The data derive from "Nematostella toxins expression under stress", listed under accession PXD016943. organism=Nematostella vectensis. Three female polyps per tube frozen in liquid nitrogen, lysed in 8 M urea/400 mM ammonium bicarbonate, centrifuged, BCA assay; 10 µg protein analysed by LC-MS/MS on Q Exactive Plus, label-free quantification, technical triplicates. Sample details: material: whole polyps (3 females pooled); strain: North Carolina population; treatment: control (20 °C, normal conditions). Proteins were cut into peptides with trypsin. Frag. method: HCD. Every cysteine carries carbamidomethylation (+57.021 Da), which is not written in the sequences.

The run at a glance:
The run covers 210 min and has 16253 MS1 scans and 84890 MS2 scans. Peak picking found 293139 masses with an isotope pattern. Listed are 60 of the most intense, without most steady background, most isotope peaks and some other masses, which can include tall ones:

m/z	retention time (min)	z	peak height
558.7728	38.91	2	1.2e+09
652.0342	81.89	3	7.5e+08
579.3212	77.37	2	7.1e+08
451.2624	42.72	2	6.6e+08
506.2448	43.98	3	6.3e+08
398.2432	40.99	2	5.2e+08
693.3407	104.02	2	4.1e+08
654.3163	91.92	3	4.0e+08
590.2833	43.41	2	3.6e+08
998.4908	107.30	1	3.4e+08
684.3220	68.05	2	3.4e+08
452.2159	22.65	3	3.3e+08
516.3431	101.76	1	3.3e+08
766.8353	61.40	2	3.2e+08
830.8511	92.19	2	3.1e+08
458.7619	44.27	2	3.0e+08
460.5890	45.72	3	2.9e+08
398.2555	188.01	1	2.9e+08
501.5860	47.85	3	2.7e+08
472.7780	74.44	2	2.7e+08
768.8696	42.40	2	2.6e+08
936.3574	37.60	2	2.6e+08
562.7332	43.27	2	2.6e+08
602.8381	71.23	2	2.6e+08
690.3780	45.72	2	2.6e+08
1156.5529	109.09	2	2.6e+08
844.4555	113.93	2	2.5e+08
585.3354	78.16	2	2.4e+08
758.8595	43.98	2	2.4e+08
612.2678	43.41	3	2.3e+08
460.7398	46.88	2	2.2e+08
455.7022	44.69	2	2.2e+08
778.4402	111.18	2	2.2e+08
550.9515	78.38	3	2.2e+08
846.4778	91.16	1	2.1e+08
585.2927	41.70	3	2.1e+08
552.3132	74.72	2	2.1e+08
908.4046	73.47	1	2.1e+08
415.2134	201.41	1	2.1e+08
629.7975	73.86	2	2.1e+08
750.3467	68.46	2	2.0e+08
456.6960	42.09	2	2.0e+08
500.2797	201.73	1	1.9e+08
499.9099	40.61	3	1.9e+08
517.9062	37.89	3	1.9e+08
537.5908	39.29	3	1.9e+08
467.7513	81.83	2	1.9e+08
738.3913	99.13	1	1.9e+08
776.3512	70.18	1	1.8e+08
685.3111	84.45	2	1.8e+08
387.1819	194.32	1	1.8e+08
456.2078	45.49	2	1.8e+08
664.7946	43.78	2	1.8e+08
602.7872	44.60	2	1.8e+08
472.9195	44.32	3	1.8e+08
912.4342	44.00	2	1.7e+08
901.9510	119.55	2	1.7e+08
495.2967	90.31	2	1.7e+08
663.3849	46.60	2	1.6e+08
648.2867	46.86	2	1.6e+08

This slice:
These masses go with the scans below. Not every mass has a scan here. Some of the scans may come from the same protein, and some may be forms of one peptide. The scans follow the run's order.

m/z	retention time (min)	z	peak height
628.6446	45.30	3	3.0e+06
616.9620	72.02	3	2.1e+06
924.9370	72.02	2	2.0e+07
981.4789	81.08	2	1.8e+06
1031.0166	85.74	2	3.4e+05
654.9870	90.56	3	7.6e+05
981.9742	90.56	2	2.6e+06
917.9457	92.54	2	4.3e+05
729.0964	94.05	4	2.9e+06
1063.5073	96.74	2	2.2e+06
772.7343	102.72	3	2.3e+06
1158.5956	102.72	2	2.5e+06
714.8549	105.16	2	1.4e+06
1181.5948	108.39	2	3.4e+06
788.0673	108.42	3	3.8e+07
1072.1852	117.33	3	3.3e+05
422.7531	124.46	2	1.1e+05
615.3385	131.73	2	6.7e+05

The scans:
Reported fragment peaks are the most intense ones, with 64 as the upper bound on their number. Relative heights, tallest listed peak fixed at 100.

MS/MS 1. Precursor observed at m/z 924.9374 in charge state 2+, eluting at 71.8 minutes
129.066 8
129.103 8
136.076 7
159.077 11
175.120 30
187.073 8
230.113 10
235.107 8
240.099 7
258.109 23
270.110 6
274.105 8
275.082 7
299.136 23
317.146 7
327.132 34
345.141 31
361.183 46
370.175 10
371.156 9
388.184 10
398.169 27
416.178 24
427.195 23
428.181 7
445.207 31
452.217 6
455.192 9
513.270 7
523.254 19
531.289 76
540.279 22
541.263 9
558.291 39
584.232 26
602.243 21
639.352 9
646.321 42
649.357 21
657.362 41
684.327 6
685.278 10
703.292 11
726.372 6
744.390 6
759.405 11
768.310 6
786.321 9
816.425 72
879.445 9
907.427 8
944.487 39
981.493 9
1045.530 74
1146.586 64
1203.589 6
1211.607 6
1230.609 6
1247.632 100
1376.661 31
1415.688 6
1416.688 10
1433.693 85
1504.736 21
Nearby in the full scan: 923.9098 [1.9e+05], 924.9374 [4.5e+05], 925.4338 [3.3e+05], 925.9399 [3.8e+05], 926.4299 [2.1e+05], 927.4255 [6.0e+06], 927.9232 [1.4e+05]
Sequences that fit:
  AGTDAGETTTQGLDGLGER (99%)
Fragment annotation:
m/z 1247.632: y12
m/z 1433.693: y14
m/z 531.289: y5
m/z 1045.530: y10
m/z 816.425: y8
m/z 1146.586: y11
m/z 361.183: y3
m/z 646.321: y6
m/z 944.487: y9
m/z 327.132: b4-H2O
m/z 345.141: b4
m/z 1376.661: y13
m/z 175.120: y1
m/z 398.169: b5-H2O
m/z 584.232: b7-H2O
m/z 416.178: b5
m/z 258.109: AGE internal
m/z 1504.736: y15
m/z 602.243: b7
m/z 759.405: y7
m/z 703.292: b8
m/z 159.077: GT internal
m/z 388.184: a5
m/z 1416.688: y14-NH3
m/z 685.278: b8-H2O
m/z 230.113: b3
m/z 455.192: b6-H2O
m/z 786.321: b9-H2O
m/z 129.066: b2
m/z 187.073: DA internal
m/z 274.105: GTD internal
m/z 317.146: a4
m/z 240.099: AGE-H2O internal
m/z 513.270: y5-H2O
m/z 1415.688: y14-H2O
m/z 1230.609: y12-NH3

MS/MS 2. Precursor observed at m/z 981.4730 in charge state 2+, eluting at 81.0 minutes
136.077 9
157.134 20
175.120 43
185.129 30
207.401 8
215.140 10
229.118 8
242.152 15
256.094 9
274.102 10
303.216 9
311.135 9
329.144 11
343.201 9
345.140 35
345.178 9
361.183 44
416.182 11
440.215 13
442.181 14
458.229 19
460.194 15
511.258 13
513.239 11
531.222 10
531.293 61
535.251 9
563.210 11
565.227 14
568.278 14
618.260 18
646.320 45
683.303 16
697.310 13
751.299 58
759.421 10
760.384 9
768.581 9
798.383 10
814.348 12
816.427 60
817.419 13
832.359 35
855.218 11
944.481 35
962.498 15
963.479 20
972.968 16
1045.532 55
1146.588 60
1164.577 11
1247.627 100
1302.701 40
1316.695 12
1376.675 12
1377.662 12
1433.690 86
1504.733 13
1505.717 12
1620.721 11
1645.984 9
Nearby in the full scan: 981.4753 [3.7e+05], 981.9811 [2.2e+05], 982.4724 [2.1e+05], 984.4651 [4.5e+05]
Compared with scan 1, the neutral mass is about 113.07 Da heavier. Shared peaks include that scan's y8, y9, y10, y11, y12, y13, y14 and y15.
Sequences that fit:
  LAGTDAGETTTQGLDGLGER (90%)
Fragment annotation:
m/z 1247.627: y12
m/z 1433.690: y14
m/z 531.293: y5
m/z 816.427: y8
m/z 1146.588: y11
m/z 1045.532: y10
m/z 646.320: y6
m/z 361.183: y3
m/z 175.120: y1
m/z 944.481: y9
m/z 345.140: AGTD internal
m/z 185.129: b2
m/z 157.134: a2
m/z 458.229: b5
m/z 972.968: p-NH3(2+)
m/z 242.152: b3
m/z 568.278: b7-H2O
m/z 1504.733: y15
m/z 440.215: b5-H2O
m/z 511.258: b6-H2O
m/z 697.310: b8-H2O
m/z 1376.675: y13
m/z 798.383: b9-H2O
m/z 343.201: b4
m/z 229.118: LD internal

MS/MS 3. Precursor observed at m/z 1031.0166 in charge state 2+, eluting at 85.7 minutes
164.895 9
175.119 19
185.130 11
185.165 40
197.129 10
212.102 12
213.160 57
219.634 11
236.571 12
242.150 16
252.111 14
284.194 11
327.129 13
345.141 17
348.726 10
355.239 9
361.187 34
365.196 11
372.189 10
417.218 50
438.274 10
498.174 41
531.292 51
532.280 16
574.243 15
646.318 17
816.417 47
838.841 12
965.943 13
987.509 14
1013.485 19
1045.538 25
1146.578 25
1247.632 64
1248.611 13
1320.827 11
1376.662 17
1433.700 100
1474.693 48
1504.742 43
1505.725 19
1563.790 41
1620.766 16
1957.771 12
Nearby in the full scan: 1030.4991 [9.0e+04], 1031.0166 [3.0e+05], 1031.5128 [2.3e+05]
Compared with scan 2, this peptide measures about 99.09 Da heavier. The peaks in common include that scan's y6, y8, y10, y11, y12, y13, y14 and y15.
Sequences that fit:
  VLAGTDAGETTTQGLDGLGER (99%)
Fragment annotation:
m/z 1433.700: y14
m/z 1247.632: y12
m/z 213.160: b2
m/z 531.292: y5
m/z 816.417: y8
m/z 1504.742: y15
m/z 185.165: a2
m/z 361.187: y3
m/z 1045.538: y10
m/z 1146.578: y11
m/z 175.119: y1
m/z 1376.662: y13
m/z 345.141: AGTD internal
m/z 646.318: y6
m/z 242.150: LAG internal
m/z 284.194: b3
m/z 185.130: LA internal

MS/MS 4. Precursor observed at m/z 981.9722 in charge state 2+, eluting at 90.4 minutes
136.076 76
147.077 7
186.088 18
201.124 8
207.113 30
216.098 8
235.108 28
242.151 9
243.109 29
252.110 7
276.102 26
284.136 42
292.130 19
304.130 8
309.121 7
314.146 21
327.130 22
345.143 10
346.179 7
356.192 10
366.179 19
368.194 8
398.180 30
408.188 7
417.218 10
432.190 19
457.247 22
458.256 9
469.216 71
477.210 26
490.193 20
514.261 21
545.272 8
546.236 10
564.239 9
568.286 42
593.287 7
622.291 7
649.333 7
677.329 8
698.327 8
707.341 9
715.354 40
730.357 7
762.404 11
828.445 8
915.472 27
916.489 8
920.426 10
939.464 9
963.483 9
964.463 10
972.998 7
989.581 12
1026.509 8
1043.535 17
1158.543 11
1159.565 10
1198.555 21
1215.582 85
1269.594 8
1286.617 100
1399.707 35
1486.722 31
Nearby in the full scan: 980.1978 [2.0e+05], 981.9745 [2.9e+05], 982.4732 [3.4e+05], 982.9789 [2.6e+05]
Sequences that fit:
  YAGGQSLAGDQSLFVANHQ (99%)
Fragment annotation:
m/z 1286.617: y12
m/z 1215.582: y11
m/z 136.076: immonium Y
m/z 469.216: y4
m/z 284.136: y2
m/z 568.286: y5
m/z 715.354: y6
m/z 1399.707: y13
m/z 1486.722: y14
m/z 207.113: a2
m/z 398.180: y3
m/z 243.109: GGQ internal
m/z 235.108: b2
m/z 915.472: y8
m/z 477.210: b5
m/z 314.146: AGGQ internal
m/z 1198.555: y11-NH3
m/z 292.130: b3
m/z 186.088: GQ internal
m/z 1043.535: y9
m/z 1158.543: y10
m/z 546.236: b6-H2O
m/z 920.426: b10
m/z 242.151: LAG internal
m/z 564.239: b6
m/z 698.327: y6-NH3
m/z 1026.509: y9-NH3
m/z 677.329: b7
m/z 216.098: QS internal
m/z 828.445: y7
m/z 201.124: SL internal
m/z 1269.594: y12-NH3
m/z 730.357: b8-H2O
m/z 649.333: a7
m/z 147.077: y1
m/z 252.110: NH internal

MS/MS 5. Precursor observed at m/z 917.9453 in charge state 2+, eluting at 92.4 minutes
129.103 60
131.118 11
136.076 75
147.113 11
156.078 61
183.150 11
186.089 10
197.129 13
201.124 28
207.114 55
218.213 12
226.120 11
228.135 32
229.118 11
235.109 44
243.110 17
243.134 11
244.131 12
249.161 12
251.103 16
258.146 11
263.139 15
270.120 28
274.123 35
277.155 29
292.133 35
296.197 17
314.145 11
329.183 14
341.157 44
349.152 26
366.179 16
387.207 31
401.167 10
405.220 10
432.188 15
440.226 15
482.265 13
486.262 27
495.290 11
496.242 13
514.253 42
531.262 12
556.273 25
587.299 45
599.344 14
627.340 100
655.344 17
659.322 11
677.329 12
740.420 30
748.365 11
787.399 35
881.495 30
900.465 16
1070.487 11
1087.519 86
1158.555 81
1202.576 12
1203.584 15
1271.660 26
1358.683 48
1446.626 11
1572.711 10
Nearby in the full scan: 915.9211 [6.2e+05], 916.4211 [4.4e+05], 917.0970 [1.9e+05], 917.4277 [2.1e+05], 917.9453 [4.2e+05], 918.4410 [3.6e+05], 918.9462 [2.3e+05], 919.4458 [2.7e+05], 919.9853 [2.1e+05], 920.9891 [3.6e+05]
Compared with scan 4, this peptide measures about 128.05 Da lighter. Recurring here: scan 4's b2, b3 and b7. Shifted by that mass: that scan's b5 to 349.152 (b4 here), y2 to 156.078 (y1 here), y3 to 270.120 (y2 here), y4 to 341.157 (y3 here), y5 to 440.226 (y4 here).
Sequences that fit:
  YAGGQSLAGDQSLFVANH (99%)
Fragment annotation:
m/z 1087.519: y10
m/z 1158.555: y11
m/z 136.076: immonium Y
m/z 156.078: y1
m/z 207.114: a2
m/z 1358.683: y13
m/z 587.299: y5
m/z 341.157: y3
m/z 235.109: b2
m/z 787.399: y7
m/z 274.123: b3-H2O
m/z 292.133: b3
m/z 201.124: SL internal
m/z 270.120: y2
m/z 349.152: b4
m/z 1271.660: y12
m/z 243.110: GGQ internal
m/z 440.226: y4
m/z 329.183: QSL internal
m/z 677.329: b7
m/z 659.322: b7-H2O
m/z 748.365: b8
m/z 1070.487: y10-NH3
m/z 314.145: AGGQ internal
m/z 186.089: GQ internal

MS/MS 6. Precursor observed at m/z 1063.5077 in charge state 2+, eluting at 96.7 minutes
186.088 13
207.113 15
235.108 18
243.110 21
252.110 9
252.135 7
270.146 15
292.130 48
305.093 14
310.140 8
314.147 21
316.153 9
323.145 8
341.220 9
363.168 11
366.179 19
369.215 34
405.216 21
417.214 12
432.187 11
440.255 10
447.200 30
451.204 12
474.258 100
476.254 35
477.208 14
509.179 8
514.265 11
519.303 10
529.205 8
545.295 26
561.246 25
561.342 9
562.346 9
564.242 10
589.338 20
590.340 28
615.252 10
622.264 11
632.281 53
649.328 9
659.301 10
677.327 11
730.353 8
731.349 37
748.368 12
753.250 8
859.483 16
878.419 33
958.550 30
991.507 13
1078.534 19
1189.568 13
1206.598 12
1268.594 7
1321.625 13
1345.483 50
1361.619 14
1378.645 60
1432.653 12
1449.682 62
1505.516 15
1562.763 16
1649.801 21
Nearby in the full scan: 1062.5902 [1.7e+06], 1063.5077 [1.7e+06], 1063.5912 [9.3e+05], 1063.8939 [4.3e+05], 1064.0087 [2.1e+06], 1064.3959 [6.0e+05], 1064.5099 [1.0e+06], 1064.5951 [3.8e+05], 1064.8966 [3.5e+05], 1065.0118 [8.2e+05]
Against scan 4, this peptide measures about 163.07 Da heavier. Recurring here: scan 4's b2, b3, b5, b6 and b7. Shifted by that mass: that scan's y1 to 310.140 (y2 here), y2 to 447.200 (y3 here), y3 to 561.246 (y4 here), y4 to 632.281 (y5 here), y5 to 731.349 (y6 here).
Sequences that fit:
  YAGGQSLAGDQSLFVANHQY (99%)
Fragment annotation:
m/z 1449.682: y13
m/z 1378.645: y12
m/z 632.281: y5
m/z 292.130: b3
m/z 731.349: y6
m/z 476.254: QSLF internal
m/z 878.419: y7
m/z 447.200: y3
m/z 561.246: y4
m/z 314.147: AGGQ internal
m/z 1649.801: y15
m/z 243.110: GGQ internal
m/z 1078.534: y9
m/z 235.108: b2
m/z 1562.763: y14
m/z 207.113: a2
m/z 477.208: b5
m/z 1361.619: y12-NH3
m/z 991.507: y8
m/z 1321.625: y11
m/z 1189.568: y10-NH3
m/z 186.088: GQ internal
m/z 451.204: ANHQ internal
m/z 748.368: b8
m/z 1206.598: y10
m/z 1432.653: y13-NH3
m/z 677.327: b7
m/z 564.242: b6
m/z 615.252: y5-NH3
m/z 649.328: a7
m/z 252.110: NH internal
m/z 730.353: b8-H2O
m/z 310.140: y2
m/z 323.145: ANH internal

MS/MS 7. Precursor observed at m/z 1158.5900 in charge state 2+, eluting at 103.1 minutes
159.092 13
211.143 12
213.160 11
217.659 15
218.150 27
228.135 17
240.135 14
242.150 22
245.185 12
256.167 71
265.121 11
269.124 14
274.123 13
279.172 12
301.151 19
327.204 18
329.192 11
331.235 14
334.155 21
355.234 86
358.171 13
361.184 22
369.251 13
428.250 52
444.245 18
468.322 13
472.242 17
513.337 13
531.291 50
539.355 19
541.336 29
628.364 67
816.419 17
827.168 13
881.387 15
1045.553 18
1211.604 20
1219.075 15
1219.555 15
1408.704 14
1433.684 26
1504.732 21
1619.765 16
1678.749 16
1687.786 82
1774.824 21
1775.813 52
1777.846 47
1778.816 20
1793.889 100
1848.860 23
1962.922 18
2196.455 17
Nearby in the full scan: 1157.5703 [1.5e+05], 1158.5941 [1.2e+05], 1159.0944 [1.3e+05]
Against scan 3, the neutral mass is about 255.15 Da heavier. Shared peaks include that scan's y3, y5, y8, y14 and y15.
Sequences that fit:
  GVVVLAGTDAGETTTQGLDGLGER (90%)
Fragment annotation:
m/z 355.234: b4
m/z 256.167: b3
m/z 531.291: y5
m/z 1777.846: y18
m/z 1433.684: y14
m/z 1848.860: y19
m/z 361.184: y3
m/z 242.150: LAG internal
m/z 1504.732: y15
m/z 539.355: b6
m/z 228.135: GLG internal
m/z 816.419: y8
m/z 1619.765: y16
m/z 468.322: b5

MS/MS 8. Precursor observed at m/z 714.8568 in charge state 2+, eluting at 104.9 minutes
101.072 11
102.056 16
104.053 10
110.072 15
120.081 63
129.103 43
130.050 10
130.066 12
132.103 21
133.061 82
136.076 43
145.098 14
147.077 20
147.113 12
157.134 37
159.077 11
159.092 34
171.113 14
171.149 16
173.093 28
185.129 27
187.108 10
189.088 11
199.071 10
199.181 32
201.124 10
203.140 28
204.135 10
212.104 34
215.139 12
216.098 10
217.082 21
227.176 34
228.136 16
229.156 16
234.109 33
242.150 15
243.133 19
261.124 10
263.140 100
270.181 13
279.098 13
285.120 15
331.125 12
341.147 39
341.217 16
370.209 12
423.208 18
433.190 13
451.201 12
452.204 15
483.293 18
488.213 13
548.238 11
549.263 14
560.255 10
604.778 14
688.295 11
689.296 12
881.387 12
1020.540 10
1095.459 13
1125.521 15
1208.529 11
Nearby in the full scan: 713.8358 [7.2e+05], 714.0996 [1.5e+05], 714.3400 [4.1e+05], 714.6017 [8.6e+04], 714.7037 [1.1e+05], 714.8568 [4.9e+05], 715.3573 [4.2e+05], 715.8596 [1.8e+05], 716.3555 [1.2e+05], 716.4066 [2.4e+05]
Sequences that fit: no confident match

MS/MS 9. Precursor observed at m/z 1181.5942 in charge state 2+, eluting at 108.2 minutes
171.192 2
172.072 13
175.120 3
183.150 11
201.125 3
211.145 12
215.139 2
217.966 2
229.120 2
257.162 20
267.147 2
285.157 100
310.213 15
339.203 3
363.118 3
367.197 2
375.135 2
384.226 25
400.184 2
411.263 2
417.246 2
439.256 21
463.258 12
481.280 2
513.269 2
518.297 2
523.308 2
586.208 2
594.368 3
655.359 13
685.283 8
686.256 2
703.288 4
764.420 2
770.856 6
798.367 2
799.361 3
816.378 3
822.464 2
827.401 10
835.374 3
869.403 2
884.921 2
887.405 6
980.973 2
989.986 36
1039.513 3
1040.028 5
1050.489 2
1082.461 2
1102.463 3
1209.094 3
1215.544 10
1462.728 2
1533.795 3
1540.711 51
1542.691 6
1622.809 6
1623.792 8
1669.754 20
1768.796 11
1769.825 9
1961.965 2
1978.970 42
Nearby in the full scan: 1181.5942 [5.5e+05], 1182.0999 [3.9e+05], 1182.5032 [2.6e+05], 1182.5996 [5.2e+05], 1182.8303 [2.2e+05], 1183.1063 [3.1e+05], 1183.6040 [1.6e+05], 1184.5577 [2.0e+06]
Sequences that fit:
  NGLVPIVEPEVLCDGDHTLER (99%)
Fragment annotation:
m/z 285.157: b3
m/z 1540.711: y13
m/z 1978.970: y17
m/z 989.986: y17(2+)
m/z 384.226: b4
m/z 439.256: PIVE internal
m/z 257.162: a3
m/z 1669.754: y14
m/z 310.213: LVP internal
m/z 172.072: b2
m/z 655.359: y5
m/z 463.258: b5-H2O
m/z 211.145: PI internal
m/z 183.150: PI-CO internal
m/z 1768.796: y15
m/z 827.401: y7
m/z 1215.544: y10
m/z 770.856: y13(2+)
m/z 835.374: y14(2+)
m/z 594.368: b6
m/z 1102.463: y9
m/z 175.120: y1
m/z 1039.513: y18(2+)
m/z 201.125: VE-CO internal
m/z 822.464: b8
m/z 884.921: y15(2+)
m/z 980.973: y17-H2O(2+)
m/z 367.197: b4-NH3
m/z 229.120: VE internal
m/z 267.147: b3-H2O
m/z 1961.965: y17-NH3
m/z 215.139: TL internal
m/z 481.280: b5
m/z 518.297: y4
m/z 417.246: y3

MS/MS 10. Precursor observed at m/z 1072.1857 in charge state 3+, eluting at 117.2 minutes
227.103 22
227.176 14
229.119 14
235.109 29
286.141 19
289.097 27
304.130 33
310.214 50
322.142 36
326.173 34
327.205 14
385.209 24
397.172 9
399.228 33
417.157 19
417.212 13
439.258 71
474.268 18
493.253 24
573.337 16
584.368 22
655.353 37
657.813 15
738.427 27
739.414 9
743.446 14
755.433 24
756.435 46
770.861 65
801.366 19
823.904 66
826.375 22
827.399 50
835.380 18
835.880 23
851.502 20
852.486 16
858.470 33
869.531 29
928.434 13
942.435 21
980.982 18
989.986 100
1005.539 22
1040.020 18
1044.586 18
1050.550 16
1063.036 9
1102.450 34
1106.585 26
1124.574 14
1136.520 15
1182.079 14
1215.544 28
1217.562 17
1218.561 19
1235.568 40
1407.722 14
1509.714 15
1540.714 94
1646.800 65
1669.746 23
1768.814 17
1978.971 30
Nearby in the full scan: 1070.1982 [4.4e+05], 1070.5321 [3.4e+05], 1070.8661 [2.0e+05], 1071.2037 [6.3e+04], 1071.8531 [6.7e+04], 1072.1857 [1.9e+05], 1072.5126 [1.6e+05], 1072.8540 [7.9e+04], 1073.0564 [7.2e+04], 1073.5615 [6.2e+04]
Sequences that fit:
  YASICQQN(+0.98)GLVPIVEPEVLCDGDHTLER picked at isotope +1 (90%)
Fragment annotation:
m/z 989.986: y17(2+)
m/z 1540.714: y13
m/z 439.258: PIVE internal
m/z 770.861: y13(2+)
m/z 827.399: y7
m/z 310.214: LVP internal
m/z 1235.568: b11
m/z 655.353: y5
m/z 322.142: b3
m/z 326.173: VEP internal
m/z 1102.450: y9
m/z 399.228: y3-H2O
m/z 304.130: b3-H2O
m/z 1978.971: y17
m/z 235.109: b2
m/z 1215.544: y10
m/z 289.097: CQ internal
m/z 385.209: N(+0.98)GLV internal
m/z 835.880: y14(2+) isotope
m/z 1669.746: y14
m/z 227.103: EP internal
m/z 826.375: y14-H2O(2+)
m/z 942.435: y8
m/z 417.157: CQQ internal
m/z 286.141: N(+0.98)GL internal
m/z 1218.561: b11-NH3
m/z 835.380: y14(2+)
m/z 980.982: y17-H2O(2+)
m/z 1768.814: y15
m/z 1217.562: b11-H2O
m/z 657.813: y11(2+)
m/z 1136.520: b10
m/z 1182.079: y21(2+)
m/z 1124.574: y20(2+)
m/z 229.119: VE internal
m/z 417.212: b4-H2O

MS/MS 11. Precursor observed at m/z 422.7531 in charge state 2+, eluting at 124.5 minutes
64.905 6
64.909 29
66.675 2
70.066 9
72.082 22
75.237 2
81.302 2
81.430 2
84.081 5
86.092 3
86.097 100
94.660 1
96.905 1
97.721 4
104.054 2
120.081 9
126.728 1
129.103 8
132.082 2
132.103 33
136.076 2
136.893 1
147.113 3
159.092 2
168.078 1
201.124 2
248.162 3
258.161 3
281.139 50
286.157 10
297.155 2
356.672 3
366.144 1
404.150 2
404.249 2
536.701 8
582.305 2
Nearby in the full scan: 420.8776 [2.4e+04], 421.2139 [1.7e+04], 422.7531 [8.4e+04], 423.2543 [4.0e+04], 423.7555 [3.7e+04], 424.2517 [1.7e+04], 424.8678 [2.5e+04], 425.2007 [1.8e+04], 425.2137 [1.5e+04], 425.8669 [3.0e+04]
Sequences that fit: unidentified

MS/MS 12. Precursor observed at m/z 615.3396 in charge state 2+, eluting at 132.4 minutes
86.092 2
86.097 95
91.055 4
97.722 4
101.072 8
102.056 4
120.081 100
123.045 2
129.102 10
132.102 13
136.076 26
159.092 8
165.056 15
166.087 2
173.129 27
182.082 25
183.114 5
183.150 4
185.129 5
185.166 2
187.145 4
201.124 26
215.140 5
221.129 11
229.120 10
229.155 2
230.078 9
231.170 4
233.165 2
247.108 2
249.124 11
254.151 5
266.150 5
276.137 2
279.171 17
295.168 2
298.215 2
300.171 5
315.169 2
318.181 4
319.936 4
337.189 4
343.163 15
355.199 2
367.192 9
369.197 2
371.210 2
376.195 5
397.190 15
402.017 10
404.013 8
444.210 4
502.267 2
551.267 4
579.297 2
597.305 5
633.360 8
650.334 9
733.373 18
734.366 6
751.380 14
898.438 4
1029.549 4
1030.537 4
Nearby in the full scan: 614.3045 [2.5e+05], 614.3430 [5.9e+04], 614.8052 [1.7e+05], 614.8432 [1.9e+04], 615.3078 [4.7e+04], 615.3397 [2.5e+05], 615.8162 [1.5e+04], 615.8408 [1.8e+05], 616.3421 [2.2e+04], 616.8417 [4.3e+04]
Sequences that fit:
  TVPPAMPGVTFL (70%)
Fragment annotation:
m/z 120.081: immonium F
m/z 86.097: immonium L/I
m/z 173.129: a2
m/z 201.124: b2
m/z 733.373: b8-H2O
m/z 279.171: y2
m/z 397.190: PPAM internal
m/z 751.380: b8
m/z 132.102: y1
m/z 249.124: TF internal
m/z 221.129: TF-CO internal
m/z 633.360: y6
m/z 266.150: PPA internal
m/z 597.305: b6
m/z 183.114: b2-H2O
m/z 254.151: PGV internal
m/z 1029.549: y10
m/z 551.267: PPAMPG internal
m/z 355.199: PGVT internal
m/z 579.297: b6-H2O
m/z 502.267: PGVTF internal

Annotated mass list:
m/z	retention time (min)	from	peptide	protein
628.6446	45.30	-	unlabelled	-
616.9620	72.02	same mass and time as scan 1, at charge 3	AGTDAGETTTQGLDGLGER	Fructose-bisphosphate aldolase (A7SF13)
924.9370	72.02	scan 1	AGTDAGETTTQGLDGLGER	Fructose-bisphosphate aldolase (A7SF13)
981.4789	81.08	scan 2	LAGTDAGETTTQGLDGLGER	Fructose-bisphosphate aldolase (A7SF13)
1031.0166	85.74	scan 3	VLAGTDAGETTTQGLDGLGER	Fructose-bisphosphate aldolase (A7SF13)
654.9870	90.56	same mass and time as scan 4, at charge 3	YAGGQSLAGDQSLFVANHQ	Fructose-bisphosphate aldolase (A7SF13)
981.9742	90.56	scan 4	YAGGQSLAGDQSLFVANHQ	Fructose-bisphosphate aldolase (A7SF13)
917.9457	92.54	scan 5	YAGGQSLAGDQSLFVANH	Fructose-bisphosphate aldolase (A7SF13)
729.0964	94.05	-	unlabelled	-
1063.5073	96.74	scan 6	YAGGQSLAGDQSLFVANHQY	Fructose-bisphosphate aldolase (A7SF13)
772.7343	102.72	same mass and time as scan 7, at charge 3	GVVVLAGTDAGETTTQGLDGLGER	Fructose-bisphosphate aldolase (A7SF13)
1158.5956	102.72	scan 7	GVVVLAGTDAGETTTQGLDGLGER	Fructose-bisphosphate aldolase (A7SF13)
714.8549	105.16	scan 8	unlabelled	-
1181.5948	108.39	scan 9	NGLVPIVEPEVLCDGDHTLER	Fructose-bisphosphate aldolase (A7SF13)
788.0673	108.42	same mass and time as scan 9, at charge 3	NGLVPIVEPEVLCDGDHTLER	Fructose-bisphosphate aldolase (A7SF13)
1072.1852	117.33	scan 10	YASICQQN(+0.98)GLVPIVEPEVLCDGDHTLER picked at isotope +1	Fructose-bisphosphate aldolase (A7SF13)
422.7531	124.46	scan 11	unlabelled	-
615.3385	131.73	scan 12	TVPPAMPGVTFL (uncertain)	Fructose-bisphosphate aldolase (A7SF13), if the peptide is right

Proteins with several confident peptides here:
- Scans 1, 2, 3, 4, 5, 6, 7, 9 and 10: 9 peptides of Fructose-bisphosphate aldolase (NEMVEDRAFT_v1g244812, A7SF13). These scans cover residues 109-132, 172-199 and 341-360 of its 360 residues. Scan 12 may belong here too.